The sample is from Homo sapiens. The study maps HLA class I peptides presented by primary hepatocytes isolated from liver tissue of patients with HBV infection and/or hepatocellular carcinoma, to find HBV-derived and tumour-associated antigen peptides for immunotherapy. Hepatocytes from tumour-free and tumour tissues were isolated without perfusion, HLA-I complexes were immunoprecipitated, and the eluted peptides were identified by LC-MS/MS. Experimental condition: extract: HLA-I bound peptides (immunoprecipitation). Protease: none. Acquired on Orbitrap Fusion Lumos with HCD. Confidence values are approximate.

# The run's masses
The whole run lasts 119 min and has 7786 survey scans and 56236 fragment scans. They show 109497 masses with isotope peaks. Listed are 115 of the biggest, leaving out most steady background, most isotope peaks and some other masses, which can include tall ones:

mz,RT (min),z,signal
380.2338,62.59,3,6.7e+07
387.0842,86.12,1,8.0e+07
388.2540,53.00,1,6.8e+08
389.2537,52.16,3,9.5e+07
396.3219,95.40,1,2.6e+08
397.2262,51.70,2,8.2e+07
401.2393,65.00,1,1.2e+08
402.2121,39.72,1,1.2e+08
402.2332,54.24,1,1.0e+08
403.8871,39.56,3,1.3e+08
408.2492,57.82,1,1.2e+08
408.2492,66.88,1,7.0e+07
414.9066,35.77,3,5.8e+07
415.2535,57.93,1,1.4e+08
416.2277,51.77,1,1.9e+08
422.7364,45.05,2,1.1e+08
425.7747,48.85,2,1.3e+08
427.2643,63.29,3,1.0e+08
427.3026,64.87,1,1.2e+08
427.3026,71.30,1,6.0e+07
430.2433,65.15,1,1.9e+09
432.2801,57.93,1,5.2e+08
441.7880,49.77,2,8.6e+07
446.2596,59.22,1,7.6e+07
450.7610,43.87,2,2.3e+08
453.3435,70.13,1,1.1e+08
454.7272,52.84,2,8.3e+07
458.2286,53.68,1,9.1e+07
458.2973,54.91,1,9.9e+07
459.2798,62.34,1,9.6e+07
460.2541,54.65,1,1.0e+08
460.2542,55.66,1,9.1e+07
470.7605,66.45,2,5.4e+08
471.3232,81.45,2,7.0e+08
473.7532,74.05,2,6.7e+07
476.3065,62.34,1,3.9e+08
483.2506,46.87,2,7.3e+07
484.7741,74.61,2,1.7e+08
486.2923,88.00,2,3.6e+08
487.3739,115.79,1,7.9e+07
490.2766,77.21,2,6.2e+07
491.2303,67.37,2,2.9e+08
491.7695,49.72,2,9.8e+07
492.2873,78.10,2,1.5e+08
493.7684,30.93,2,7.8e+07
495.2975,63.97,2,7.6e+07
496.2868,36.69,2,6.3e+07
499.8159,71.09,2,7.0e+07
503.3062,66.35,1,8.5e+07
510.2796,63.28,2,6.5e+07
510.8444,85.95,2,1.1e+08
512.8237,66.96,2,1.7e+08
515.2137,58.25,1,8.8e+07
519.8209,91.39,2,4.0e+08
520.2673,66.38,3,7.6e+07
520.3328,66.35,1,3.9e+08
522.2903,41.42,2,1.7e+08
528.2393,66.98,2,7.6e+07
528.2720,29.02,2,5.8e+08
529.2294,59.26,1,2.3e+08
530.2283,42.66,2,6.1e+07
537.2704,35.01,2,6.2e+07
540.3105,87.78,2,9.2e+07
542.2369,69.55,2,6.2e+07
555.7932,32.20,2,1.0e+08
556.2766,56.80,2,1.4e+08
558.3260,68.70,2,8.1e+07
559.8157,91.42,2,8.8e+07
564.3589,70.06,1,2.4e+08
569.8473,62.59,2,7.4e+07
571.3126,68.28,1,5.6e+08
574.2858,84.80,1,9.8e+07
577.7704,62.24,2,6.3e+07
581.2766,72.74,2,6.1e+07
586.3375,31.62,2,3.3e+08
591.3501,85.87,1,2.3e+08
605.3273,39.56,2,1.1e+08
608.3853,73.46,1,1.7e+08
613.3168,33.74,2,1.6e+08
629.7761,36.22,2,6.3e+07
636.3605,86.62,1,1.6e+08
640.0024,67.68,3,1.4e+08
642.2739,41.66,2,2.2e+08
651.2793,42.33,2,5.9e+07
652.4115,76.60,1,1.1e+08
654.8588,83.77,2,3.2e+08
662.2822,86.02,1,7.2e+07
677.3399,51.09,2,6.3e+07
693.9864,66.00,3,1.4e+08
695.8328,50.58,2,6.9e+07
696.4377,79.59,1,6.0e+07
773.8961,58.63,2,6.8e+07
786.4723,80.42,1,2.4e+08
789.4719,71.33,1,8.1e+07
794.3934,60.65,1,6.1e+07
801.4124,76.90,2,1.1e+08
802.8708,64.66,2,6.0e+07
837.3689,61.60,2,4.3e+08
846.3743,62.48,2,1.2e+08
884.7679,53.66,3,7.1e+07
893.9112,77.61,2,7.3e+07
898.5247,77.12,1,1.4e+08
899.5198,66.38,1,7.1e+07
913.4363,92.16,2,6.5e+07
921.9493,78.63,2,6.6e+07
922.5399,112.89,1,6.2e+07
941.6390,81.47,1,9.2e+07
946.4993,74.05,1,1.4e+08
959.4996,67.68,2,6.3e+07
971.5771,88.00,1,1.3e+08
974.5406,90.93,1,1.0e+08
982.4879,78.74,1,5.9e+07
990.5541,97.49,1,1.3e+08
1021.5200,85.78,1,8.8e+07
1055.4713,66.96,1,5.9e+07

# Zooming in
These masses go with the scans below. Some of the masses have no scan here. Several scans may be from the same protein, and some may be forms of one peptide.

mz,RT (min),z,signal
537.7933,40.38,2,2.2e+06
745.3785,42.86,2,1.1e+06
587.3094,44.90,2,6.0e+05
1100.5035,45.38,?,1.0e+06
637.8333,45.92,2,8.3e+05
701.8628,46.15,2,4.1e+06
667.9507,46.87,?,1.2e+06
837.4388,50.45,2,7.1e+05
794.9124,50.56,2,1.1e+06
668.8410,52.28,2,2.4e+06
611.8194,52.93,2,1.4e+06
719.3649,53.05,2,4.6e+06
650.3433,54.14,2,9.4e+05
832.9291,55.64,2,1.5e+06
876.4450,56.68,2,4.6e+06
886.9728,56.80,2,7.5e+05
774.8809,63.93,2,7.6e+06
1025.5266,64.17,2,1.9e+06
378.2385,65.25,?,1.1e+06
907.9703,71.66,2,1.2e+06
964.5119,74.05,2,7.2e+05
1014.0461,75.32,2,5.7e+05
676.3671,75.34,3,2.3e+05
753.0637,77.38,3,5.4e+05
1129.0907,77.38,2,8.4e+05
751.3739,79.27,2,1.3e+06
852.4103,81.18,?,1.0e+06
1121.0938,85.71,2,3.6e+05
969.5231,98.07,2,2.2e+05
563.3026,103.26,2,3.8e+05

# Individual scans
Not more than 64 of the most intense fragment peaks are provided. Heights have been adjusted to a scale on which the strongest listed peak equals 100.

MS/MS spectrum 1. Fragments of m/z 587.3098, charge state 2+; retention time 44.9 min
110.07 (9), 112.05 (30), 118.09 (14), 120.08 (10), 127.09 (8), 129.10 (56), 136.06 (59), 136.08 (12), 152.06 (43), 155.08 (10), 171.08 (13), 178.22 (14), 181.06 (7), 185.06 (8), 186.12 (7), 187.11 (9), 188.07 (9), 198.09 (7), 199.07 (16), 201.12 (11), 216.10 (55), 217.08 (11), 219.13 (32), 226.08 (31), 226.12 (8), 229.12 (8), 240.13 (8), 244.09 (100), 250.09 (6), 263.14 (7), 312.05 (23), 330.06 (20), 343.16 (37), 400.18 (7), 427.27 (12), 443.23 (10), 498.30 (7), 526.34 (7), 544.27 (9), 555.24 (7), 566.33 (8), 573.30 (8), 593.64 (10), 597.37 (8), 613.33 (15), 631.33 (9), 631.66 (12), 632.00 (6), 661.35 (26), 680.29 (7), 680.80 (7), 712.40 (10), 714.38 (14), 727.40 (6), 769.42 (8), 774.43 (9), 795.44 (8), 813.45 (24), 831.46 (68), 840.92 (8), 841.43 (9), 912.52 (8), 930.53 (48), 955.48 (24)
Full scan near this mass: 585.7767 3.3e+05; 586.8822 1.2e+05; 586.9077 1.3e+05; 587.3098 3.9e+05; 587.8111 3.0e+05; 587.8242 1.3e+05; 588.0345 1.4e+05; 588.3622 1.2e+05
Proposed sequence: NEVGLKQADTV
Probability: 99%
Ion assignments: y1 (118.09) | y2 (219.13) | y6 (661.35) | y7 (774.43) | y8 (831.46) | y9 (930.53) | b2 (244.09) | b3 (343.16) | b4 (400.18) | b7 (769.42) | b9 (955.48) | y2-H2O (201.12) | y8-H2O (813.45) | y9-H2O (912.52) | b2-H2O (226.08) | a2 (216.10) | int. DT-H2O (199.07) | int. DT (217.08) | int. EV (229.12) | int. GLKQ (427.27) | int. KQAD (443.23)

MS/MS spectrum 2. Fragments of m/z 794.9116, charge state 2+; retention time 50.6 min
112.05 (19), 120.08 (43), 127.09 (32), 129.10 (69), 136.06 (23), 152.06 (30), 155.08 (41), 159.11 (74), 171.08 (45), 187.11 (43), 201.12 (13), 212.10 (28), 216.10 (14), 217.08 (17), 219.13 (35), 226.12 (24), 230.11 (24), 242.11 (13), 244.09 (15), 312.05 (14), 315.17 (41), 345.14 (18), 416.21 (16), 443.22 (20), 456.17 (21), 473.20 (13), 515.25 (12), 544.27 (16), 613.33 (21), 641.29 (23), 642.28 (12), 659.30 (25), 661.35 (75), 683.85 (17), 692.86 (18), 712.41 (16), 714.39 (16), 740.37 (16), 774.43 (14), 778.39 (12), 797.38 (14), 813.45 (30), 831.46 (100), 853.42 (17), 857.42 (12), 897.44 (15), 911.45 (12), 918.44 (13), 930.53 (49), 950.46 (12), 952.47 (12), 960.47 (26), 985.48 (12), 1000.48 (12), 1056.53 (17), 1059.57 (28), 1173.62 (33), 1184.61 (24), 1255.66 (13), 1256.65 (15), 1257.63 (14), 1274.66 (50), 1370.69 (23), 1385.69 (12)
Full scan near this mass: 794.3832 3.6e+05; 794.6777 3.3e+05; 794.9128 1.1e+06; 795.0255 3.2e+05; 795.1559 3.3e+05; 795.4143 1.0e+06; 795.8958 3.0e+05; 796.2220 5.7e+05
Compared with scan 1, the neutral mass is about 415.20 Da heavier. Recurring here: scan 1's y2, y6, y7, y8 and y9. Moved by the same mass: that scan's b2 to 659.30 (b6 here), b9 to 1370.69 (b13 here).
Proposed sequence: SVQTNEVGLKQADTV
Probability: 99%
Ion assignments: y2 (219.13) | y6 (661.35) | y7 (774.43) | y8 (831.46) | y9 (930.53) | y10 (1059.57) | y11 (1173.62) | y12 (1274.66) | b2 (187.11) | b3 (315.17) | b4 (416.21) | b6 (659.30) | b12 (1255.66) | b13 (1370.69) | y2-H2O (201.12) | y5-H2O (515.25) | y8-H2O (813.45) | y12-H2O (1256.65) | y12-NH3 (1257.63) | y13-NH3 (1385.69) | y13-H2O++ (692.86) | b6-H2O (641.29) | b6-NH3 (642.28) | b8-H2O (797.38) | b9-NH3 (911.45) | a2 (159.11) | int. QT-H2O (212.10) | int. TN (216.10) | int. DT (217.08) | int. QT (230.11) | int. NE (244.09) | int. TNE (345.14) | int. VQTN (443.22) | int. QTNE (473.20)

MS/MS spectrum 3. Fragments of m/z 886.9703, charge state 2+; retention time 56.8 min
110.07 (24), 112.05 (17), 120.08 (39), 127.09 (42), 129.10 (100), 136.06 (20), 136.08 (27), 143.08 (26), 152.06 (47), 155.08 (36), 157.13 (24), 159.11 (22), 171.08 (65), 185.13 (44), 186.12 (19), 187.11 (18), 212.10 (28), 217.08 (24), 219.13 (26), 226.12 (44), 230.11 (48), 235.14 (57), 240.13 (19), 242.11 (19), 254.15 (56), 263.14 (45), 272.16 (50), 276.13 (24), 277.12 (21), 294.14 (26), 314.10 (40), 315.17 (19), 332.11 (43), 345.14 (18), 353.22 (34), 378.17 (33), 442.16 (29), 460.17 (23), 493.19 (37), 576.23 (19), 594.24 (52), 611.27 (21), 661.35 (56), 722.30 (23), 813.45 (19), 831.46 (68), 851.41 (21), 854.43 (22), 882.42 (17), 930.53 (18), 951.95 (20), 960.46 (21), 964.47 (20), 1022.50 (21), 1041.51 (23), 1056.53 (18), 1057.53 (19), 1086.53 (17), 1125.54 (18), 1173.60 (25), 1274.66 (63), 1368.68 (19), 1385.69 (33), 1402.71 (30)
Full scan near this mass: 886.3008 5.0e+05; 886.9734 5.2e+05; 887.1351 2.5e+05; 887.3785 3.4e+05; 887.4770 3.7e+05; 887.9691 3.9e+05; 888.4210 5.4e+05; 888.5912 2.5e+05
Relative to scan 2, the neutral mass is about 184.12 Da heavier. The peaks in common include that scan's y2, y6, y8, y9, y11 and y12.
Proposed sequence: IASVQTNEVGLKQADTV
Probability: 99%
Ion assignments: y2 (219.13) | y6 (661.35) | y8 (831.46) | y9 (930.53) | y11 (1173.60) | y12 (1274.66) | y13 (1402.71) | b2 (185.13) | b3 (272.16) | y8-H2O (813.45) | y13-NH3 (1385.69) | b3-H2O (254.15) | b4-H2O (353.22) | a2 (157.13) | int. SVQ (315.17) | int. TNE (345.14)

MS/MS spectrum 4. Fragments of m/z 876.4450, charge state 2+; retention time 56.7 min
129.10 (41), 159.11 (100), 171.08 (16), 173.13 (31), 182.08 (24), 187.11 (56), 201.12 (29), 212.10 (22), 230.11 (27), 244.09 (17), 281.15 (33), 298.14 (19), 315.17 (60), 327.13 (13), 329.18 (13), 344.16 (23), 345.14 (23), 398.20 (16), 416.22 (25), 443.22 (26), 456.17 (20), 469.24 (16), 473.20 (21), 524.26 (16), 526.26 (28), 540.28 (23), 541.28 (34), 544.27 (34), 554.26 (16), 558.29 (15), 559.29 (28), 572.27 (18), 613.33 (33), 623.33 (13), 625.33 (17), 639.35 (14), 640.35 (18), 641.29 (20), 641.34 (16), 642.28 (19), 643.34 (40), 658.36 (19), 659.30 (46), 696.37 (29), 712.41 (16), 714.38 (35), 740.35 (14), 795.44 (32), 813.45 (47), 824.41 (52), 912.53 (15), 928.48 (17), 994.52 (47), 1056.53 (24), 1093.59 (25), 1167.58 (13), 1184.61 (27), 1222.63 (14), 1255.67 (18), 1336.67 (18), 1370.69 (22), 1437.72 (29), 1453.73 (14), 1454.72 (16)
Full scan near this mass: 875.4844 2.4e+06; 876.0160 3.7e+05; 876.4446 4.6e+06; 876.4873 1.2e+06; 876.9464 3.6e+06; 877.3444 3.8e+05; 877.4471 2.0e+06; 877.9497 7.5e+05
Against scan 2, the neutral mass is about 163.07 Da heavier. Recurring here: scan 2's b2, b3, b4, b6, b12 and b13. Shifted by that mass: that scan's y6 to 824.41 (y7 here), y8 to 994.52 (y9 here), y9 to 1093.59 (y10 here), y10 to 1222.63 (y11 here), y11 to 1336.67 (y12 here).
Proposed sequence: SVQTNEVGLKQADTVY
Probability: 99%
Ion assignments: y1 (182.08) | y2 (281.15) | y7 (824.41) | y9 (994.52) | y10 (1093.59) | y11 (1222.63) | y12 (1336.67) | y13 (1437.72) | b2 (187.11) | b3 (315.17) | b4 (416.22) | b6 (659.30) | b9 (928.48) | b12 (1255.67) | b13 (1370.69) | b3-NH3 (298.14) | b4-H2O (398.20) | b6-H2O (641.29) | b6-NH3 (642.28) | b7-H2O (740.35) | b14-H2O (1453.73) | b14-NH3 (1454.72) | a2 (159.11) | int. TV-CO (173.13) | int. TV (201.12) | int. QT-H2O (212.10) | int. QT (230.11) | int. NE (244.09) | int. TNE-H2O (327.13) | int. VQT (329.18) | int. QTN (344.16) | int. TNE (345.14) | int. VQTN (443.22) | int. QTNE (473.20)

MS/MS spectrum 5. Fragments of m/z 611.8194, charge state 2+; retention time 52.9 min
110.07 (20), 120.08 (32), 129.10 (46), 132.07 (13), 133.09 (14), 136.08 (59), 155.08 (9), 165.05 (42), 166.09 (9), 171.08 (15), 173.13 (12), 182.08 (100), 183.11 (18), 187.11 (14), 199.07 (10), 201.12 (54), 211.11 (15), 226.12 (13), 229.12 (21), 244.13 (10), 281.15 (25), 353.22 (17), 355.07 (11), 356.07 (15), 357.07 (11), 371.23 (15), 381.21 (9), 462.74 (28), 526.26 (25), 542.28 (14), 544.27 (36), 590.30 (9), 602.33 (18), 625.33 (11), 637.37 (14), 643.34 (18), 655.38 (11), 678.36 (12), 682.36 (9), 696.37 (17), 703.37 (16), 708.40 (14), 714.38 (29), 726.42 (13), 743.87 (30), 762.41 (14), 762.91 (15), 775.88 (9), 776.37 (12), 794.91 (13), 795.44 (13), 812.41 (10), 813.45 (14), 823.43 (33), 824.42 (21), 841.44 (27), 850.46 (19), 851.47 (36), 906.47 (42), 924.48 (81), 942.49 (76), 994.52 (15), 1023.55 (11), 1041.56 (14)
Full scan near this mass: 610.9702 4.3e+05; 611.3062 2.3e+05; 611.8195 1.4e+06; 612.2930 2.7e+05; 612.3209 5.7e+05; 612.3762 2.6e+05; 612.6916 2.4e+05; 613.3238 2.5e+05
Compared with scan 4, the neutral mass is about 529.25 Da lighter. The peaks in common include that scan's y1, y2, y7 and y9. Moved by the same mass: that scan's b12 to 726.42 (b7 here), b13 to 841.44 (b8 here).
Proposed sequence: EVGLKQADTVY
Probability: 99%
Ion assignments: y1 (182.08) | y2 (281.15) | y7 (824.42) | y9 (994.52) | b2 (229.12) | b6 (655.38) | b7 (726.42) | b8 (841.44) | b9 (942.49) | b10 (1041.56) | b2-H2O (211.11) | b4-H2O (381.21) | b6-H2O (637.37) | b7-H2O (708.40) | b8-H2O (823.43) | b9-H2O (924.48) | b9-H2O++ (462.74) | b10-H2O (1023.55) | a2 (201.12) | a8 (813.45) | imm Y (136.08)

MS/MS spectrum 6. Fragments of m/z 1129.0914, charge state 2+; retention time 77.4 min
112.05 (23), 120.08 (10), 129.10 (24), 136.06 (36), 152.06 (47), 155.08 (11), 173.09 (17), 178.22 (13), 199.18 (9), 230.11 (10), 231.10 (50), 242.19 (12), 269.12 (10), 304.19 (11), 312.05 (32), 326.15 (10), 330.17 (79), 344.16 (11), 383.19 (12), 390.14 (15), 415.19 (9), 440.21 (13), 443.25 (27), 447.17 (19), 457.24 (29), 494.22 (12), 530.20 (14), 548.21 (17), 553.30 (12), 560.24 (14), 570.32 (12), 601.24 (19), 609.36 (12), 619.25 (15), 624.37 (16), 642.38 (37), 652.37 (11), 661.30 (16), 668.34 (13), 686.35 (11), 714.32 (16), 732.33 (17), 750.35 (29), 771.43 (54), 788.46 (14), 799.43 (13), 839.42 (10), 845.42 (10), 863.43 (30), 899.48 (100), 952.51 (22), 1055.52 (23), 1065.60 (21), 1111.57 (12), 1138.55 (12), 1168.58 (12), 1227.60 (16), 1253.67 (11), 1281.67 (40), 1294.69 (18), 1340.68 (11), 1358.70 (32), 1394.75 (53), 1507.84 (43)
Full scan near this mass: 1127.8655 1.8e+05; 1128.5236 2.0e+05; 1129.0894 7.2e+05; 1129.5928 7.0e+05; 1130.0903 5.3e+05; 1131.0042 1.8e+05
Proposed sequence: TEVIKAEQPDGLILGM(ox)GGQTAL
Probability: 99%
Ion assignments: y3 (304.19) | y8 (750.35) | y9 (863.43) | y14 (1358.70) | b2 (231.10) | b3 (330.17) | b4 (443.25) | b6 (642.38) | b7 (771.43) | b8 (899.48) | b10 (1111.57) | b11 (1168.58) | b12 (1281.67) | b13 (1394.75) | b14 (1507.84) | y8-CH4SO (686.35) | y8-H2O (732.33) | y9-CH4SO (799.43) | y9-H2O (845.42) | y14-CH4SO (1294.69) | y14-H2O (1340.68) | b6-H2O (624.37) | a12 (1253.67) | int. TA-H2O (155.08) | int. TA (173.09) | int. QT (230.11) | int. IK (242.19) | int. GGQT (344.16) | int. PDGL (383.19) | int. M(ox)GGQ (390.14) | int. KAEQ (457.24) | int. PDGLIL (609.36)

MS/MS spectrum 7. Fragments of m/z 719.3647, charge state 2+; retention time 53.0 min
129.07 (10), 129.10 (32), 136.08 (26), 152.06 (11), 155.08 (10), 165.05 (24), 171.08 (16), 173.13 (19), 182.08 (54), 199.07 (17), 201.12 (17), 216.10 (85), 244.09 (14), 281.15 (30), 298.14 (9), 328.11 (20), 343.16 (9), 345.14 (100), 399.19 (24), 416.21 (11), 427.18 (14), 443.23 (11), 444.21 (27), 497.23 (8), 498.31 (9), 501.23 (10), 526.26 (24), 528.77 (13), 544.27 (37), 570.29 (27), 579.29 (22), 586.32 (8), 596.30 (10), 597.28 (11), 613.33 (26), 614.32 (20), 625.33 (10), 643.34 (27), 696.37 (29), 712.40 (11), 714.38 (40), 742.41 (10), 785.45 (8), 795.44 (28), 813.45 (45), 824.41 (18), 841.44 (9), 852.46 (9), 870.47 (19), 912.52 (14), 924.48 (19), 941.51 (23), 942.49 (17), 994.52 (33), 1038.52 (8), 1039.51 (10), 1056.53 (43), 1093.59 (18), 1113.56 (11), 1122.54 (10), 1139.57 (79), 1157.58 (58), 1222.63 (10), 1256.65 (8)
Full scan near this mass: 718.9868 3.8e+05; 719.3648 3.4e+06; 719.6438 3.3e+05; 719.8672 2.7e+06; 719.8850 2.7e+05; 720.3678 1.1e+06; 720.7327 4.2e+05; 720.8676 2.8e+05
Relative to scan 5, the neutral mass is about 215.09 Da heavier. The peaks in common include scan 5's y1, y2, y7 and y9. Shifted by that mass: scan 5's b2 to 444.21 (b4 here), b6 to 870.47 (b8 here), b7 to 941.51 (b9 here), b8 to 1056.53 (b10 here), b9 to 1157.58 (b11 here).
Proposed sequence: TNEVGLKQADTVY
Probability: 99%
Ion assignments: y1 (182.08) | y2 (281.15) | y7 (824.41) | y9 (994.52) | y10 (1093.59) | y11 (1222.63) | b2 (216.10) | b3 (345.14) | b4 (444.21) | b5 (501.23) | b6 (614.32) | b7 (742.41) | b8 (870.47) | b9 (941.51) | b10 (1056.53) | b10++ (528.77) | b11 (1157.58) | b11++ (579.29) | b12 (1256.65) | b2-NH3 (199.07) | b3-NH3 (328.11) | b4-NH3 (427.18) | b6-H2O (596.30) | b6-NH3 (597.28) | b8-H2O (852.46) | b9-NH3 (924.48) | b10-H2O (1038.52) | b10-NH3 (1039.51) | b11-H2O (1139.57) | b11-H2O++ (570.29) | a4 (416.21) | a6 (586.32) | int. TV-CO (173.13) | int. TV (201.12) | int. NE (244.09) | int. NEV (343.16) | int. KQAD (443.23) | imm Y (136.08)

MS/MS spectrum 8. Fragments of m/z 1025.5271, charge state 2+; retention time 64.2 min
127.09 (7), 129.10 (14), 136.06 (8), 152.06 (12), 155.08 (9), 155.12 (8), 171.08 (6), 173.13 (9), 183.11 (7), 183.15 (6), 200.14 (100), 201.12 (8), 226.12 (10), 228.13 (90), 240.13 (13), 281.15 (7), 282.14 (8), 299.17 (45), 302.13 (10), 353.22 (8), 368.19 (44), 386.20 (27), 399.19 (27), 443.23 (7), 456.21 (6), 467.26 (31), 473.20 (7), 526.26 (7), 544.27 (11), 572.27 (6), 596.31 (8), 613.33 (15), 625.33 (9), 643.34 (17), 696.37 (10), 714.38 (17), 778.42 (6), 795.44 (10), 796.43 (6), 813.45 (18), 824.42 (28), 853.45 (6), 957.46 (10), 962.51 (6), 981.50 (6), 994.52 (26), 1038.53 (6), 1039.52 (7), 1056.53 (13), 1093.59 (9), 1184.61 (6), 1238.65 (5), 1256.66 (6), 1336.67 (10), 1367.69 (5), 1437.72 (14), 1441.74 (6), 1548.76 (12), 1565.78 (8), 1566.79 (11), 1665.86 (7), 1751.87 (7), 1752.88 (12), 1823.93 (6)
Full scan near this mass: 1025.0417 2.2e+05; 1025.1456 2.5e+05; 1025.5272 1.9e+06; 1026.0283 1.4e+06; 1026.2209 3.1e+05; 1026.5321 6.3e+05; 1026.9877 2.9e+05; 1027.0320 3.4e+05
Against scan 4, the neutral mass is about 298.16 Da heavier. Shared peaks include that scan's y2, y7, y9, y10, y12 and y13. Shifted by that mass: that scan's b3 to 613.33 (b6 here), b4 to 714.38 (b7 here), b6 to 957.46 (b9 here).
Proposed sequence: NIASVQTNEVGLKQADTVY
Probability: 99%
Ion assignments: y2 (281.15) | y7 (824.42) | y9 (994.52) | y10 (1093.59) | y12 (1336.67) | y13 (1437.72) | y14 (1565.78) | y16 (1751.87) | b2 (228.13) | b3 (299.17) | b4 (386.20) | b6 (613.33) | b7 (714.38) | b9 (957.46) | b10 (1056.53) | y14-NH3 (1548.76) | b3-NH3 (282.14) | b4-H2O (368.19) | b5-H2O (467.26) | b6-NH3 (596.31) | b7-H2O (696.37) | b10-H2O (1038.53) | b17-NH3 (1752.88) | a2 (200.14) | int. TV-CO (173.13) | int. TV-H2O (183.11) | int. TV (201.12) | int. VQTN (443.23) | int. QTNE (473.20) | b10-H2O iso1 (1039.52) | y14 iso1 (1566.79)

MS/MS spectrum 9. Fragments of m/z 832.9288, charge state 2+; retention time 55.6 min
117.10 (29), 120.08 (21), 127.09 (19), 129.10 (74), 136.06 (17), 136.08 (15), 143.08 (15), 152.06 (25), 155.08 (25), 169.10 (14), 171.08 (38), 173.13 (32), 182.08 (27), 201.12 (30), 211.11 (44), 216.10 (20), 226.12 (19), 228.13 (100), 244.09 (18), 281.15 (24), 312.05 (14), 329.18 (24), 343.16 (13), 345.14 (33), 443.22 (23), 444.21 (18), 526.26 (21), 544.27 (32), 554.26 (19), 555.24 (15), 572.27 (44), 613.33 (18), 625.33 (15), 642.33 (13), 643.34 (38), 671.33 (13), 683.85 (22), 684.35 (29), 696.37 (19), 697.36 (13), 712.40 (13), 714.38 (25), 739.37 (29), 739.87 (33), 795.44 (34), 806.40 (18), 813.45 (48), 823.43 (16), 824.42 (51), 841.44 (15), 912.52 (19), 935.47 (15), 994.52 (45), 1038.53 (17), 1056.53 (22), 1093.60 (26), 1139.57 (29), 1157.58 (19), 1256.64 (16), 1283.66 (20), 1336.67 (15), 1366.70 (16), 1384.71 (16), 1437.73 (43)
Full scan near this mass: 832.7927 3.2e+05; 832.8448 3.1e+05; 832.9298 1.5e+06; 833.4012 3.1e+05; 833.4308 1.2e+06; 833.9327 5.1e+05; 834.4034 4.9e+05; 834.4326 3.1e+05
Compared with scan 4, the neutral mass is about 87.03 Da lighter. Recurring here: that scan's y1, y2, y7, y9, y10, y12 and y13. Moved by the same mass: scan 4's b3 to 228.13 (b2 here), b4 to 329.18 (b3 here), b6 to 572.27 (b5 here), b9 to 841.44 (b8 here), b13 to 1283.66 (b12 here).
Proposed sequence: VQTNEVGLKQADTVY
Probability: 99%
Ion assignments: y1 (182.08) | y2 (281.15) | y7 (824.42) | y9 (994.52) | y10 (1093.60) | y12 (1336.67) | y13 (1437.73) | b2 (228.13) | b3 (329.18) | b4 (443.22) | b5 (572.27) | b6 (671.33) | b8 (841.44) | b12 (1283.66) | b12++ (642.33) | b13 (1384.71) | y7-H2O (806.40) | b2-NH3 (211.11) | b5-H2O (554.26) | b5-NH3 (555.24) | b8-H2O (823.43) | b13-H2O (1366.70) | b13-H2O++ (683.85) | b13-NH3++ (684.35) | a5 (544.27) | a6 (643.34) | a8 (813.45) | int. TV-CO (173.13) | int. TV (201.12) | int. TN (216.10) | int. NE (244.09) | int. NEV (343.16) | int. TNE (345.14) | int. TNEV (444.21) | imm Y (136.08)

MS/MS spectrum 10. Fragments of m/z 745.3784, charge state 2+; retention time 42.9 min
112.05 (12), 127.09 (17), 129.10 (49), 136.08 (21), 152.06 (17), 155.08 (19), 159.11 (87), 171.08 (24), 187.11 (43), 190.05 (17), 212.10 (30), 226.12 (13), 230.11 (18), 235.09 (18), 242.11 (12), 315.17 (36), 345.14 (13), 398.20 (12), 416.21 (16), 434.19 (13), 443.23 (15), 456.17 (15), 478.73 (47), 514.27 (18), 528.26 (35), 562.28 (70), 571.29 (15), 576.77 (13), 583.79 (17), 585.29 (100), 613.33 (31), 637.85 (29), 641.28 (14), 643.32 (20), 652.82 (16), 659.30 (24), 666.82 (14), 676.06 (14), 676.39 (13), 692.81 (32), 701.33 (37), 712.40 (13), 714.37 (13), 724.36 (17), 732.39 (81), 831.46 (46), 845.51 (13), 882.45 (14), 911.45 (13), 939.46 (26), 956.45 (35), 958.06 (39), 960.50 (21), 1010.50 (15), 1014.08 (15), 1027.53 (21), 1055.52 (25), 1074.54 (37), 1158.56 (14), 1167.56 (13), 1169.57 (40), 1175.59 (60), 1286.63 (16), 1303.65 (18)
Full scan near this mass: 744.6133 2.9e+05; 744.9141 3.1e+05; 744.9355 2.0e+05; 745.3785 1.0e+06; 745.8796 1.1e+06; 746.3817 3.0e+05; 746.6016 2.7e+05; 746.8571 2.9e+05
Relative to scan 2, the neutral mass is about 99.07 Da lighter. Recurring here: scan 2's b2, b3, b4 and b6. Moved by the same mass: that scan's y6 to 562.28 (y5 here), y8 to 732.39 (y7 here), y9 to 831.46 (y8 here), y10 to 960.50 (y9 here), y11 to 1074.54 (y10 here).
Proposed sequence: SVQTNEVGLKQADT
Probability: 99%
Ion assignments: y2 (235.09) | y4 (434.19) | y5 (562.28) | y7 (732.39) | y8 (831.46) | y9 (960.50) | y10 (1074.54) | y11 (1175.59) | y12 (1303.65) | b2 (187.11) | b3 (315.17) | b4 (416.21) | b6 (659.30) | y7-H2O (714.37) | y11-NH3 (1158.56) | y12-NH3 (1286.63) | y12-H2O++ (643.32) | b4-H2O (398.20) | b6-H2O (641.28) | b9-NH3 (911.45) | a2 (159.11) | int. QT-H2O (212.10) | int. QT (230.11) | int. TNE (345.14) | int. VQTN (443.23)

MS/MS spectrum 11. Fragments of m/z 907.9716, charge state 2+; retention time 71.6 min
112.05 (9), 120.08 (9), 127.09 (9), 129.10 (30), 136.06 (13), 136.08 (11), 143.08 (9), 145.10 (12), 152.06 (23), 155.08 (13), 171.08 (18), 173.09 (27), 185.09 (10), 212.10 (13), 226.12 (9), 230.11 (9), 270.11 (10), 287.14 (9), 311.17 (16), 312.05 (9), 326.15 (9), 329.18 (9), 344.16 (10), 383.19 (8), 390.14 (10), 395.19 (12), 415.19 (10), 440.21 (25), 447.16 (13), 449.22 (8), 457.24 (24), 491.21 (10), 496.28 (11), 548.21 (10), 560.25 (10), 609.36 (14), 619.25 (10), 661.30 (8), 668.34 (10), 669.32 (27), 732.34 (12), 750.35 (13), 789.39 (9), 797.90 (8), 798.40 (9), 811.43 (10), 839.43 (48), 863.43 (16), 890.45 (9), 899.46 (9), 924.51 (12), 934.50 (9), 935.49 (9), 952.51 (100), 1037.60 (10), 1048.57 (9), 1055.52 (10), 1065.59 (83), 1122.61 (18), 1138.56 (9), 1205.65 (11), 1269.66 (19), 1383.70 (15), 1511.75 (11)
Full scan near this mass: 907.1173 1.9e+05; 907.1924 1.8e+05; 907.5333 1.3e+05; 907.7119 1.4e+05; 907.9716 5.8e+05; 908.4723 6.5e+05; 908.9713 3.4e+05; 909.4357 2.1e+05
Compared with scan 6, the neutral mass is about 442.24 Da lighter. Shared peaks include that scan's y8 and y9. Shifted by that mass: scan 6's b7 to 329.18 (b3 here), b8 to 457.24 (b4 here), b10 to 669.32 (b6 here), b12 to 839.43 (b8 here), b13 to 952.51 (b9 here).
Proposed sequence: KAEQPDGLILGM(ox)GGQTAL
Probability: 99%
Ion assignments: y8 (750.35) | y9 (863.43) | b3 (329.18) | b4 (457.24) | b6 (669.32) | b8 (839.43) | b9 (952.51) | b10 (1065.59) | b11 (1122.61) | b12 (1269.66) | b14 (1383.70) | b15 (1511.75) | y8-H2O (732.34) | b3-H2O (311.17) | b4-NH3 (440.21) | b9-H2O (934.50) | b9-NH3 (935.49) | b10-NH3 (1048.57) | b12-CH4SO (1205.65) | b16-H2O++ (797.90) | b16-NH3++ (798.40) | a8 (811.43) | a9 (924.51) | a10 (1037.60) | p-NH3++ (899.46) | int. TA-CO (145.10) | int. TA-H2O (155.08) | int. TA (173.09) | int. QT-H2O (212.10) | int. QP (226.12) | int. QT (230.11) | int. PDG (270.11) | int. GQT (287.14) | int. GGQT (344.16) | int. PDGL (383.19) | int. M(ox)GGQ (390.14) | int. PDGLI (496.28) | int. PDGLIL (609.36)

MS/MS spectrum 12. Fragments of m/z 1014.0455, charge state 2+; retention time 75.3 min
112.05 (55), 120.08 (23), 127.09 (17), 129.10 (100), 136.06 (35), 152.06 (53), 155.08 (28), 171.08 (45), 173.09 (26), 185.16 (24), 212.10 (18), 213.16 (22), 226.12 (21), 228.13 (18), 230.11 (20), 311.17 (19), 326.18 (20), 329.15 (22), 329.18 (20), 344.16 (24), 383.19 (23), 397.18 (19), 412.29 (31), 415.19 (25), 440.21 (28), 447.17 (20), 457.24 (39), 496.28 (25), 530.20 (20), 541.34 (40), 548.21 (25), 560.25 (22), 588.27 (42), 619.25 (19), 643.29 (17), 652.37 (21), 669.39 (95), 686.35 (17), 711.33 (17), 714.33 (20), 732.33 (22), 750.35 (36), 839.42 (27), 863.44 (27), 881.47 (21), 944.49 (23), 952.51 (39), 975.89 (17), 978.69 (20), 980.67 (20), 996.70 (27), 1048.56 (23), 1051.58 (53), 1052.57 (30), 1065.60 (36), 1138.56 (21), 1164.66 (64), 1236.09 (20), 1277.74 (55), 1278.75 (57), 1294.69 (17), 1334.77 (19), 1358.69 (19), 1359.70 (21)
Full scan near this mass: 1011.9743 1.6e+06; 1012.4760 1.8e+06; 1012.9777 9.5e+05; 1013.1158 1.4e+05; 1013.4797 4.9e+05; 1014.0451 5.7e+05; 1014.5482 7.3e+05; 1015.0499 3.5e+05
Against scan 11, the neutral mass is about 212.15 Da heavier. Shared peaks include scan 11's y8 and y9. Shifted by that mass: scan 11's b3 to 541.34 (b5 here), b4 to 669.39 (b6 here), b6 to 881.47 (b8 here), b8 to 1051.58 (b10 here), b9 to 1164.66 (b11 here).
Proposed sequence: VIKAEQPDGLILGM(ox)GGQTAL
Probability: 90%
Ion assignments: y8 (750.35) | y9 (863.44) | y14 (1358.69) | b2 (213.16) | b4 (412.29) | b5 (541.34) | b6 (669.39) | b8 (881.47) | b10 (1051.58) | b11 (1164.66) | b12 (1277.74) | b13 (1334.77) | y8-CH4SO (686.35) | y8-H2O (732.33) | b6-NH3 (652.37) | a2 (185.16) | int. KAE-H2O (311.17) | int. AEQ (329.15) | int. KAE (329.18) | int. GGQT (344.16) | int. PDGL (383.19) | int. KAEQ (457.24) | int. PDGLI (496.28) | b12 iso1 (1278.75) | y14 iso1 (1359.70)

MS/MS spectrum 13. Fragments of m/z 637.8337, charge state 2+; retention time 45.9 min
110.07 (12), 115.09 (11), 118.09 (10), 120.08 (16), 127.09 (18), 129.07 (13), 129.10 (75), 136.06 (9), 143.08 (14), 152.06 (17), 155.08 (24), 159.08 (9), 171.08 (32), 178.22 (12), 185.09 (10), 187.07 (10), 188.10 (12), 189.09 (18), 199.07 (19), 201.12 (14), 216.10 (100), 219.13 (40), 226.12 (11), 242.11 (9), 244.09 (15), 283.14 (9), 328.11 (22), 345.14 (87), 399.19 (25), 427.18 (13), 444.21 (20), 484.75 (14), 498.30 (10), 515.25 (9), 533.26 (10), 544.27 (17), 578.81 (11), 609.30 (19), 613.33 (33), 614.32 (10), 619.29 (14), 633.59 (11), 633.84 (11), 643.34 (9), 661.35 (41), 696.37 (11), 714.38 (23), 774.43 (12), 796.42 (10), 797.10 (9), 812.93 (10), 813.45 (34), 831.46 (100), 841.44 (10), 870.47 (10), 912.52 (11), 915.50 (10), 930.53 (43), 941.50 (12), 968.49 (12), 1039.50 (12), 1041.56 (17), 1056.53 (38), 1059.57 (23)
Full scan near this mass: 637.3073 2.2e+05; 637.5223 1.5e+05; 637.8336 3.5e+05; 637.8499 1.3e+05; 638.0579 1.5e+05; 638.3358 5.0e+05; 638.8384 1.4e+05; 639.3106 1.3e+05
Relative to scan 1, the neutral mass is about 101.05 Da heavier. The peaks in common include that scan's y1, y2, y6, y7, y8 and y9. Moved by the same mass: scan 1's b2 to 345.14 (b3 here), b3 to 444.21 (b4 here), b7 to 870.47 (b8 here), b9 to 1056.53 (b10 here).
Proposed sequence: TNEVGLKQADTV
Probability: 99%
Ion assignments: y1 (118.09) | y2 (219.13) | y5 (533.26) | y6 (661.35) | y7 (774.43) | y8 (831.46) | y9 (930.53) | y10 (1059.57) | b2 (216.10) | b3 (345.14) | b4 (444.21) | b6 (614.32) | b8 (870.47) | b9 (941.50) | b10 (1056.53) | y2-H2O (201.12) | y5-H2O (515.25) | y6-H2O (643.34) | y8-H2O (813.45) | y9-H2O (912.52) | y10-H2O (1041.56) | b2-NH3 (199.07) | b3-NH3 (328.11) | b4-NH3 (427.18) | b10-NH3 (1039.50) | a2 (188.10) | int. AD-CO (159.08) | int. AD (187.07) | int. NE (244.09)

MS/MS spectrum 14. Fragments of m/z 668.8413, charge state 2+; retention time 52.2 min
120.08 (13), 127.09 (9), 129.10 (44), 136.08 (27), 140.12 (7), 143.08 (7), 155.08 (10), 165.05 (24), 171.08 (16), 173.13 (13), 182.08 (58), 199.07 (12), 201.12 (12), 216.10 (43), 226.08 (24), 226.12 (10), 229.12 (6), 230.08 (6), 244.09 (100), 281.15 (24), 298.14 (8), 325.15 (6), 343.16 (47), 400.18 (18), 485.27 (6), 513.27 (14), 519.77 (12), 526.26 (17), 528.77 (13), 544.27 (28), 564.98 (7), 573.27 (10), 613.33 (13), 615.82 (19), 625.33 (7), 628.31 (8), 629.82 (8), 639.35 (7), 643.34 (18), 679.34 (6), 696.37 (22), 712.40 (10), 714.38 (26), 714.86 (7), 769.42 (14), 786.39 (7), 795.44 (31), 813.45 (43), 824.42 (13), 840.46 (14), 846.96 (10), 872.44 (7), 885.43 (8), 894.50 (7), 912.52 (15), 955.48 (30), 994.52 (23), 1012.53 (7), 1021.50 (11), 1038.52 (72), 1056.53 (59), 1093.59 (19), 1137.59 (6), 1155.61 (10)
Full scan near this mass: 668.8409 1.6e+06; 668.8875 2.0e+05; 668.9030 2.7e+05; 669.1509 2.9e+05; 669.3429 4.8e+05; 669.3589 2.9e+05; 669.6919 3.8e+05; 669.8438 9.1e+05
Relative to scan 7, this peptide measures about 101.05 Da lighter. Shared peaks include that scan's y1, y2, y7, y9 and y10. Moved by the same mass: that scan's b3 to 244.09 (b2 here), b4 to 343.16 (b3 here), b5 to 400.18 (b4 here), b6 to 513.27 (b5 here), b8 to 769.42 (b7 here).
Proposed sequence: NEVGLKQADTVY
Probability: 99%
Ion assignments: y1 (182.08) | y2 (281.15) | y7 (824.42) | y9 (994.52) | y10 (1093.59) | b2 (244.09) | b3 (343.16) | b4 (400.18) | b5 (513.27) | b7 (769.42) | b8 (840.46) | b9 (955.48) | b10 (1056.53) | b10++ (528.77) | b11 (1155.61) | b2-H2O (226.08) | b3-H2O (325.15) | b10-H2O (1038.52) | b10-H2O++ (519.77) | b11-H2O (1137.59) | a2 (216.10) | a5 (485.27) | int. TV-CO (173.13) | int. TV (201.12) | int. EV (229.12) | imm Y (136.08)

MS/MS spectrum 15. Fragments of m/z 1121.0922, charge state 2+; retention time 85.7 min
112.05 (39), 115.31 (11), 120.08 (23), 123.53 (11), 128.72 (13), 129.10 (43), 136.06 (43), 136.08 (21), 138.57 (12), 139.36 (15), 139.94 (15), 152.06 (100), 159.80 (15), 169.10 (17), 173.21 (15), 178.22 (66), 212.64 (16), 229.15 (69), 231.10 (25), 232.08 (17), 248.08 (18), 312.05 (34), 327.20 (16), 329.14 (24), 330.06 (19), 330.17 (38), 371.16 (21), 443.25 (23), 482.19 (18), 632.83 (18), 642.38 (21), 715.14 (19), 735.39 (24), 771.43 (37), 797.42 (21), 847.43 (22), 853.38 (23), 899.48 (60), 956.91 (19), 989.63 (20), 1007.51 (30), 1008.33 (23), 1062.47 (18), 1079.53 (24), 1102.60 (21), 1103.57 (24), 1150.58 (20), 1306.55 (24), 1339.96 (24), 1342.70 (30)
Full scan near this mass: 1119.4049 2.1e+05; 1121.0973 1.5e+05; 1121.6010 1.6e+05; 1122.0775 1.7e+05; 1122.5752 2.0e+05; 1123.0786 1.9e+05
Compared with scan 6, this peptide measures about 16.00 Da lighter. Shared peaks include that scan's b2, b3, b4, b6, b7 and b8. Shifted by that mass: scan 6's y9 to 847.43, y14 to 1342.70.
Proposed sequence: TEVIKAEQPDGLILGMGGQTAL
Probability: 90%
Ion assignments: y9 (847.43) | y14 (1342.70) | b2 (231.10) | b3 (330.17) | b4 (443.25) | b6 (642.38) | b7 (771.43) | b8 (899.48) | b11-H2O (1150.58) | int. AEQ (329.14)

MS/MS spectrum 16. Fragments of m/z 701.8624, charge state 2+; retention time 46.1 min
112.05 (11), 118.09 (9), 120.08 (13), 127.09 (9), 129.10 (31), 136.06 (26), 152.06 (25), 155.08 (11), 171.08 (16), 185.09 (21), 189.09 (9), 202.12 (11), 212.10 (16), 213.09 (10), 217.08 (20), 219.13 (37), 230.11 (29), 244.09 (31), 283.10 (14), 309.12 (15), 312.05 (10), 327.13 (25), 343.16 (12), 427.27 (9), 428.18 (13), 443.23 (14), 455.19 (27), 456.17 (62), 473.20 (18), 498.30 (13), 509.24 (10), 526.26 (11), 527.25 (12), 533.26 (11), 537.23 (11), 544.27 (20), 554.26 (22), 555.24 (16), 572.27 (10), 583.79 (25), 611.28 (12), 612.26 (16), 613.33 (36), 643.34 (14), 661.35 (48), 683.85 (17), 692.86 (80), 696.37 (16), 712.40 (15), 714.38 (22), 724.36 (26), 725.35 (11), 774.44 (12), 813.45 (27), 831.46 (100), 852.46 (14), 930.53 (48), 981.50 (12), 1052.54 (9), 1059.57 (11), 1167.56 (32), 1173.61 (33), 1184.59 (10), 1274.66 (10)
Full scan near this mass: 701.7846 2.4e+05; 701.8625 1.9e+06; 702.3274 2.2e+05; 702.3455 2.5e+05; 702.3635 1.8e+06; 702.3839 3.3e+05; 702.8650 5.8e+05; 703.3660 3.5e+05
Against scan 13, this peptide measures about 128.06 Da heavier. Shared peaks include that scan's y1, y2, y5, y6, y7, y8, y9 and y10. Shifted by that mass: that scan's b3 to 473.20 (b4 here), b4 to 572.27 (b5 here), b10 to 1184.59 (b11 here).
Proposed sequence: QTNEVGLKQADTV
Probability: 99%
Ion assignments: y1 (118.09) | y2 (219.13) | y5 (533.26) | y6 (661.35) | y7 (774.44) | y8 (831.46) | y9 (930.53) | y10 (1059.57) | y11 (1173.61) | y12 (1274.66) | b2 (230.11) | b4 (473.20) | b5 (572.27) | b11 (1184.59) | y6-H2O (643.34) | y8-H2O (813.45) | b2-H2O (212.10) | b2-NH3 (213.09) | b3-NH3 (327.13) | b4-H2O (455.19) | b4-NH3 (456.17) | b5-H2O (554.26) | b5-NH3 (555.24) | b6-H2O (611.28) | b6-NH3 (612.26) | b7-H2O (724.36) | b7-NH3 (725.35) | b8-H2O (852.46) | b9-NH3 (981.50) | b10-NH3 (1052.54) | b11-NH3 (1167.56) | b11-H2O++ (583.79) | a2 (202.12) | a5 (544.27) | p-H2O++ (692.86) | int. DT-CO (189.09) | int. DT (217.08) | int. NE (244.09) | int. NEV (343.16) | int. GLKQ (427.27) | int. KQAD (443.23)

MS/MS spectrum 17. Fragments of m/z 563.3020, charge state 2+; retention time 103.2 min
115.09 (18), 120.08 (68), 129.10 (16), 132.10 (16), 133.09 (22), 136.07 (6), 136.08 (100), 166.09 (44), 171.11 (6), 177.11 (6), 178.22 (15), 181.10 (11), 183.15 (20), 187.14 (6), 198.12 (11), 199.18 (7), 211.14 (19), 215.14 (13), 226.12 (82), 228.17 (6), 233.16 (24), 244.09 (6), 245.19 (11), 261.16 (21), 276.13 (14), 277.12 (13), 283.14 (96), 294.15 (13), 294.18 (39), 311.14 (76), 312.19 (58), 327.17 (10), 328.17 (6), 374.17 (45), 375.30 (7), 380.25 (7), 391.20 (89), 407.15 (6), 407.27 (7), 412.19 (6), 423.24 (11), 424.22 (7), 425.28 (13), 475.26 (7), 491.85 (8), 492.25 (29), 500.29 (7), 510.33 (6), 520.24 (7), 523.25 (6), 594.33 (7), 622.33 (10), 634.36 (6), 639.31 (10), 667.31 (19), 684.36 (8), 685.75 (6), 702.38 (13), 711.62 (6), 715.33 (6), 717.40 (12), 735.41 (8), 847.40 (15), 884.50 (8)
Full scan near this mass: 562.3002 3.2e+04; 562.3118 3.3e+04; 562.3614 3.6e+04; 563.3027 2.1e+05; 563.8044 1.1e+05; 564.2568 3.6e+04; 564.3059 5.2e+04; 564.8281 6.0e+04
Proposed sequence: YFLPITPQF
Probability: 99%
Ion assignments: y1 (166.09) | y2 (294.15) | y3 (391.20) | y4 (492.25) | y6 (702.38) | b2 (311.14) | b3 (424.22) | b5 (634.36) | b6 (735.41) | y2-H2O (276.13) | y2-NH3 (277.12) | y3-NH3 (374.17) | b6-H2O (717.40) | a2 (283.14) | int. LP-CO (183.15) | int. IT-CO (187.14) | int. PQ-CO (198.12) | int. LP (211.14) | int. IT (215.14) | int. PQ (226.12) | int. FL-CO (233.16) | int. FL (261.16) | int. PIT-H2O (294.18) | int. PIT (312.19) | int. TPQ (327.17) | int. LPIT (425.28) | imm F (120.08) | imm Y (136.08)

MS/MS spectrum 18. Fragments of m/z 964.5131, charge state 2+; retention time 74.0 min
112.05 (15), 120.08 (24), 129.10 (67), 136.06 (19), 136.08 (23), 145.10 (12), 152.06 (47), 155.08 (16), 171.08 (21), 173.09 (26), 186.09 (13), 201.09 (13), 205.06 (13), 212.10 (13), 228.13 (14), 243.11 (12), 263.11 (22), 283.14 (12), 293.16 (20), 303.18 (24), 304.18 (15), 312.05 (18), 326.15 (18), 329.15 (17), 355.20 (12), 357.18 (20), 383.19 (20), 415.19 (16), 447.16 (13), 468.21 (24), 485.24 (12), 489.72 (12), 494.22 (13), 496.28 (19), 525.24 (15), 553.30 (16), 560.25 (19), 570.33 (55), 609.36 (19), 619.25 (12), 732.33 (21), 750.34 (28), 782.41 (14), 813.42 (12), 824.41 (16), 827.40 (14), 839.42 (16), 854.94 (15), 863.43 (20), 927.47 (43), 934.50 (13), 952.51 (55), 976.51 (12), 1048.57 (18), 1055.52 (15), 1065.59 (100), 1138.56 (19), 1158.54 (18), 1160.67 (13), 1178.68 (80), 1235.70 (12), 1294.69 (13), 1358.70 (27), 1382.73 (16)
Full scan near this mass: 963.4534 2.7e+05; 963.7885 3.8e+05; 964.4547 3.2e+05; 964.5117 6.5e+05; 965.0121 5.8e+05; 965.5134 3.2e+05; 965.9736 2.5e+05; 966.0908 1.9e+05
Compared with scan 12, the neutral mass is about 99.06 Da lighter. The peaks in common include scan 12's y8, y9 and y14. Moved by the same mass: that scan's b6 to 570.33 (b5 here), b8 to 782.41 (b7 here), b10 to 952.51 (b9 here), b11 to 1065.59 (b10 here), b12 to 1178.68 (b11 here).
Proposed sequence: IKAEQPDGLILGM(ox)GGQTAL
Probability: 98%
Ion assignments: y3 (304.18) | y8 (750.34) | y9 (863.43) | y10 (976.51) | y14 (1358.70) | b5 (570.33) | b7 (782.41) | b8 (839.42) | b9 (952.51) | b10 (1065.59) | b11 (1178.68) | b12 (1235.70) | b13 (1382.73) | y8-H2O (732.33) | y14-CH4SO (1294.69) | b5-NH3 (553.30) | b9-H2O (934.50) | b10-NH3 (1048.57) | b11-H2O (1160.67) | int. GGQ (243.11) | int. AEQ (329.15) | int. PDGL (383.19) | int. PDGLI (496.28) | int. PDGLIL (609.36)

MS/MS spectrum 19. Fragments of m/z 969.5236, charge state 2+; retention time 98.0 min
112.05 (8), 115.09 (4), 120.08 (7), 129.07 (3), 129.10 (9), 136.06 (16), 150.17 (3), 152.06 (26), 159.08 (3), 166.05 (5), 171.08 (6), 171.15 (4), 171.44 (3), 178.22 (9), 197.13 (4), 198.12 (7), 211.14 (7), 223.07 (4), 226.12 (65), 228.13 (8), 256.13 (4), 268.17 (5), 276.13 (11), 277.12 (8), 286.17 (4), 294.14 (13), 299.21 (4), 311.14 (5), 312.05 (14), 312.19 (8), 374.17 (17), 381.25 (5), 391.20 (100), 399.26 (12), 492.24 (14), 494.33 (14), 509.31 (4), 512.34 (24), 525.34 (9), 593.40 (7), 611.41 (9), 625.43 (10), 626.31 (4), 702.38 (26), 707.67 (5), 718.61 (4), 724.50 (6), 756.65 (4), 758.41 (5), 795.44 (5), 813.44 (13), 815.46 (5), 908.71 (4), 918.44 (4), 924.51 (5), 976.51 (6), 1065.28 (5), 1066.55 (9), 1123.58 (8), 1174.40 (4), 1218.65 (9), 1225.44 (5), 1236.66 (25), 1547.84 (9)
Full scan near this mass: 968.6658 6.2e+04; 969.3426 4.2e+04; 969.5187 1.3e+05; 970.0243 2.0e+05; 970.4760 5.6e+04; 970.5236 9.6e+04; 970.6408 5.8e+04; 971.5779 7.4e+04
Against scan 17, the neutral mass is about 812.44 Da heavier. The peaks in common include scan 17's y2, y3, y4 and y6. Shifted by that mass: that scan's b2 to 1123.58 (b10 here), b3 to 1236.66 (b11 here), b6 to 1547.84 (b14 here).
Proposed sequence: GLKQADTVYFLPITPQF
Probability: 99%
Ion assignments: y2 (294.14) | y3 (391.20) | y4 (492.24) | y6 (702.38) | y7 (815.46) | b3 (299.21) | b8 (813.44) | b9 (976.51) | b10 (1123.58) | b11 (1236.66) | b14 (1547.84) | y2-H2O (276.13) | y2-NH3 (277.12) | y3-NH3 (374.17) | b8-H2O (795.44) | b11-H2O (1218.65) | int. PQ-CO (198.12) | int. LP (211.14) | int. PQ (226.12) | int. YF (311.14) | int. PIT (312.19) | imm F (120.08)

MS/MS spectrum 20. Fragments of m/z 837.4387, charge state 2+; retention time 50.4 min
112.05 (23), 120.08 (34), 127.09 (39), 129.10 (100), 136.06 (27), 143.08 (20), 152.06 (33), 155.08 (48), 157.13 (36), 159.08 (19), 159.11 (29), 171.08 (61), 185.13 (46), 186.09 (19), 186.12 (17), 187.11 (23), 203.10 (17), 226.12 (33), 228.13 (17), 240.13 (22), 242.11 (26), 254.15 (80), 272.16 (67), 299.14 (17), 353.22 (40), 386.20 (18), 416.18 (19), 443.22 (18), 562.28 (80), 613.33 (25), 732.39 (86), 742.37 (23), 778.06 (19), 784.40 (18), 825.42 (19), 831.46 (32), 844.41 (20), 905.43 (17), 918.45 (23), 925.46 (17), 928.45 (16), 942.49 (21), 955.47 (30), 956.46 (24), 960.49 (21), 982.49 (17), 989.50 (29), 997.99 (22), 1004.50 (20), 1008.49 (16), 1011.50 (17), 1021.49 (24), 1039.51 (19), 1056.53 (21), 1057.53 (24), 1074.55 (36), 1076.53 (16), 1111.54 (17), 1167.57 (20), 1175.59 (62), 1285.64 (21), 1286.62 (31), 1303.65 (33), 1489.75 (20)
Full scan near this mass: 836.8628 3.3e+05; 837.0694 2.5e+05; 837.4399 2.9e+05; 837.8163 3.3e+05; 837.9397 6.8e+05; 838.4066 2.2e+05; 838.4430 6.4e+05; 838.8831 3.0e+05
Relative to scan 3, this peptide measures about 99.06 Da lighter. Shared peaks include that scan's b2 and b3. Shifted by that mass: that scan's y6 to 562.28 (y5 here), y8 to 732.39 (y7 here), y9 to 831.46 (y8 here), y11 to 1074.55 (y10 here), y12 to 1175.59 (y11 here).
Proposed sequence: IASVQTNEVGLKQADT
Probability: 99%
Ion assignments: y5 (562.28) | y7 (732.39) | y8 (831.46) | y10 (1074.55) | y11 (1175.59) | y12 (1303.65) | y14 (1489.75) | b2 (185.13) | b3 (272.16) | b9 (942.49) | y4-H2O (416.18) | y10-H2O (1056.53) | y12-H2O (1285.64) | y12-NH3 (1286.62) | b3-H2O (254.15) | b4-H2O (353.22) | b8-H2O (825.42) | b9-NH3 (925.46) | b10-NH3 (982.49) | a2 (157.13) | int. AS (159.08) | int. SV-CO (159.11) | int. SV (187.11) | int. VQ (228.13) | int. ASVQ (386.20) | int. VQTN (443.22) | y10-H2O iso1 (1057.53)

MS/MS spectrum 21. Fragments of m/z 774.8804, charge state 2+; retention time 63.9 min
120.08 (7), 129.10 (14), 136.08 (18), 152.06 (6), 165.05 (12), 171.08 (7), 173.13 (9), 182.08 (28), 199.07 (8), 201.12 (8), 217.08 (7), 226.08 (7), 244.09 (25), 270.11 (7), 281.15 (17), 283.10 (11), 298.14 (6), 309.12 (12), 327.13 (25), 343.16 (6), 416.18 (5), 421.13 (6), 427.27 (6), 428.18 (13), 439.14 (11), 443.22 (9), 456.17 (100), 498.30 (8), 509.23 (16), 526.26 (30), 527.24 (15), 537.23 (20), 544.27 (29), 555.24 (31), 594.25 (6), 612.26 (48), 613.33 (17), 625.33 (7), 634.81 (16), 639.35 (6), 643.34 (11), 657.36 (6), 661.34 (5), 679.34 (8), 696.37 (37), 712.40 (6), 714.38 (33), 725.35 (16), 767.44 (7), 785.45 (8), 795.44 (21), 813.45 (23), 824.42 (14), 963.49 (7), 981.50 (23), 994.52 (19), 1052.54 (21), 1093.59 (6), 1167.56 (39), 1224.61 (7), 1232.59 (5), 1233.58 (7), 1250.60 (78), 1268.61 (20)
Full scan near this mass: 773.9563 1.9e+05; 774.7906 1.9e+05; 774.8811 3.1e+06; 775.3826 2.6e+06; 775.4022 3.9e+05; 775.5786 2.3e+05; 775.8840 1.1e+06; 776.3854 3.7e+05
Relative to scan 7, this peptide measures about 111.03 Da heavier. Shared peaks include that scan's y1, y2, y7, y9 and y10. Moved by the same mass: that scan's b2 to 327.13 (b3 here), b3 to 456.17 (b4 here), b4 to 555.24 (b5 here), b5 to 612.26 (b6 here), b6 to 725.35 (b7 here).
Proposed sequence: (pyro)-QTNEVGLKQADTVY
Probability: 99%
Ion assignments: y1 (182.08) | y2 (281.15) | y7 (824.42) | y9 (994.52) | y10 (1093.59) | b3 (327.13) | b4 (456.17) | b5 (555.24) | b6 (612.26) | b7 (725.35) | b9 (981.50) | b10 (1052.54) | b11 (1167.56) | b12 (1268.61) | b12++ (634.81) | b3-H2O (309.12) | b4-NH3 (439.14) | b5-H2O (537.23) | b6-H2O (594.25) | b9-H2O (963.49) | b12-H2O (1250.60) | a4 (428.18) | a5 (527.24) | int. TV-CO (173.13) | int. DT-H2O (199.07) | int. TV (201.12) | int. DT (217.08) | int. NE-H2O (226.08) | int. NE (244.09) | int. NEV (343.16) | int. QADT (416.18) | int. GLKQ (427.27) | int. KQAD (443.22) | imm Y (136.08)

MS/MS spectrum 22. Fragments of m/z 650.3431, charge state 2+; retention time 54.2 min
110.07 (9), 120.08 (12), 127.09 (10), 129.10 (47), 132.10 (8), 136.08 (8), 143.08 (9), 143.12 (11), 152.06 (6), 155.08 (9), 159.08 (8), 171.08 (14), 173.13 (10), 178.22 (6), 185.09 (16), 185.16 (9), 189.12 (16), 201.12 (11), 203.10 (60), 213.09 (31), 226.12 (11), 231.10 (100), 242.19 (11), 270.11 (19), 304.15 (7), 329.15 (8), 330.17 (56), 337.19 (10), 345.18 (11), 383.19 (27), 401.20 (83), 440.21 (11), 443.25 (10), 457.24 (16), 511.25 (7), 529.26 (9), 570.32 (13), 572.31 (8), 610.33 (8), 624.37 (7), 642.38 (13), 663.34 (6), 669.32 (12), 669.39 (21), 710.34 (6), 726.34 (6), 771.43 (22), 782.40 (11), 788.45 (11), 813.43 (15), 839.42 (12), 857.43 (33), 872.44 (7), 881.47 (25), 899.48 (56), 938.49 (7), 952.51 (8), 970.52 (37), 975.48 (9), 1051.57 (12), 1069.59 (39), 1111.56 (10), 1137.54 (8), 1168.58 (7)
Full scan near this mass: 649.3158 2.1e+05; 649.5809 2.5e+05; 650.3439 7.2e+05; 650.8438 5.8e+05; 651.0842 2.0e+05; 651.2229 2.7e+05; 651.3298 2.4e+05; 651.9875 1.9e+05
Compared with scan 15, the neutral mass is about 941.50 Da lighter. Shared peaks include that scan's b2, b3, b4, b6, b7 and b8. Shifted by that mass: scan 15's y14 to 401.20 (y4 here).
Proposed sequence: TEVIKAEQPDGL
Probability: 99%
Ion assignments: y1 (132.10) | y2 (189.12) | y3 (304.15) | y4 (401.20) | y5 (529.26) | y8 (857.43) | y9 (970.52) | y10 (1069.59) | b2 (231.10) | b3 (330.17) | b4 (443.25) | b6 (642.38) | b7 (771.43) | b8 (899.48) | b10 (1111.56) | b11 (1168.58) | y4-H2O (383.19) | y5-H2O (511.25) | y8-H2O (839.42) | y9-H2O (952.51) | y10-H2O (1051.57) | b2-H2O (213.09) | b6-H2O (624.37) | b8-H2O (881.47) | a2 (203.10) | int. QP (226.12) | int. IK (242.19) | int. PDG (270.11) | int. AEQ (329.15) | int. KAEQ (457.24)

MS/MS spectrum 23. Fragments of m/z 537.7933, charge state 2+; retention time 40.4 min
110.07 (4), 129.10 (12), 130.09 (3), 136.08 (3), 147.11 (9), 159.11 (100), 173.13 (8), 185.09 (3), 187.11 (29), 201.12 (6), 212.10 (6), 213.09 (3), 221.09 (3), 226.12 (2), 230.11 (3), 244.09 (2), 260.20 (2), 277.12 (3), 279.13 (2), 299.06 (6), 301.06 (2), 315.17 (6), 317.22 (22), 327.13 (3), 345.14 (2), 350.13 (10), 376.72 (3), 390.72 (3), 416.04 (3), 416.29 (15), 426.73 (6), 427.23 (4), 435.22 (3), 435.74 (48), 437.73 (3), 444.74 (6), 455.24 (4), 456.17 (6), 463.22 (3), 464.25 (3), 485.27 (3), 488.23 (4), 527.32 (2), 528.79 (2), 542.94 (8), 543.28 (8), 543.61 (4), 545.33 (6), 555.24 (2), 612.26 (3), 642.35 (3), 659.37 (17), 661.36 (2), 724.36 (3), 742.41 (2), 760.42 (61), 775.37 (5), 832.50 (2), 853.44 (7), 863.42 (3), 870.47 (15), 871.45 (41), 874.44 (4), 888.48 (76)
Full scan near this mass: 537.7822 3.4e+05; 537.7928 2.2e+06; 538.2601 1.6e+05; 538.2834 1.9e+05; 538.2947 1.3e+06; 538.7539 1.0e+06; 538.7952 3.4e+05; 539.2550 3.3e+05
Compared with scan 10, the neutral mass is about 415.17 Da lighter. Shared peaks include that scan's b2 and b3. Shifted by that mass: that scan's y5 to 147.11 (y1 here), y7 to 317.22 (y3 here), y8 to 416.29 (y4 here), y9 to 545.33 (y5 here), y10 to 659.37 (y6 here).
Proposed sequence: SVQTNEVGLK
Probability: 99%
Ion assignments: y1 (147.11) | y2 (260.20) | y3 (317.22) | y4 (416.29) | y5 (545.33) | y6 (659.37) | y7 (760.42) | y8 (888.48) | y8++ (444.74) | b2 (187.11) | b3 (315.17) | y1-H2O (129.10) | y1-NH3 (130.09) | y5-H2O (527.32) | y6-NH3 (642.35) | y7-H2O (742.41) | y8-H2O (870.47) | y8-NH3 (871.45) | y8-H2O++ (435.74) | y9-H2O++ (485.27) | a2 (159.11) | p-H2O++ (528.79) | int. QT-H2O (212.10) | int. QT (230.11) | int. NE (244.09) | int. TNE-H2O (327.13) | int. TNE (345.14)

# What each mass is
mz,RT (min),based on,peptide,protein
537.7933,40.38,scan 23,SVQTNEVGLK,CPS1
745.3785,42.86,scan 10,SVQTNEVGLKQADT,CPS1
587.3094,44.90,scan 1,NEVGLKQADTV,CPS1
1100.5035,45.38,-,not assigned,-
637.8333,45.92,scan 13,TNEVGLKQADTV,CPS1
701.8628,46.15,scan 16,QTNEVGLKQADTV,CPS1
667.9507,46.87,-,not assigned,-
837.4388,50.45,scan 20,IASVQTNEVGLKQADT,CPS1
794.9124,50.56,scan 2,SVQTNEVGLKQADTV,CPS1
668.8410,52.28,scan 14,NEVGLKQADTVY,CPS1
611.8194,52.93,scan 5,EVGLKQADTVY,CPS1
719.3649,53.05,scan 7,TNEVGLKQADTVY,CPS1
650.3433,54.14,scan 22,TEVIKAEQPDGL,CPS1
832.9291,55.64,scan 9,VQTNEVGLKQADTVY,CPS1
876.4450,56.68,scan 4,SVQTNEVGLKQADTVY,CPS1
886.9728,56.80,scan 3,IASVQTNEVGLKQADTV,CPS1
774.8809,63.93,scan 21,(pyro)-QTNEVGLKQADTVY,CPS1
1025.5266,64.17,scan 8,NIASVQTNEVGLKQADTVY,CPS1
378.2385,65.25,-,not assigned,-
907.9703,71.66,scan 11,KAEQPDGLILGM(ox)GGQTAL,CPS1
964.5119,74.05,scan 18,IKAEQPDGLILGM(ox)GGQTAL,CPS1
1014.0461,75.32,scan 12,VIKAEQPDGLILGM(ox)GGQTAL,CPS1
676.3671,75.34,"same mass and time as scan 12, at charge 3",VIKAEQPDGLILGM(ox)GGQTAL,CPS1
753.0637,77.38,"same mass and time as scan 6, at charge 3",TEVIKAEQPDGLILGM(ox)GGQTAL,CPS1
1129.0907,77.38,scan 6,TEVIKAEQPDGLILGM(ox)GGQTAL,CPS1
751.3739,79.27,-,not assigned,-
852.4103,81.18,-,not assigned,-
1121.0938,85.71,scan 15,TEVIKAEQPDGLILGMGGQTAL,CPS1
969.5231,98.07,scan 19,GLKQADTVYFLPITPQF,CPS1
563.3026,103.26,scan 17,YFLPITPQF,CPS1

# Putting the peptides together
- Scans 1, 2, 3, 4, 5, 6, 7, 8, 9, 10, 11, 12, 13, 14, 15, 16, 17, 18, 19, 20, 21, 22 and 23: 22 peptides of Carbamoyl-phosphate synthase [ammonia], mitochondrial (CPS1, P31327). These scans cover residues 465-491 and 493-514 of its 1500 residues.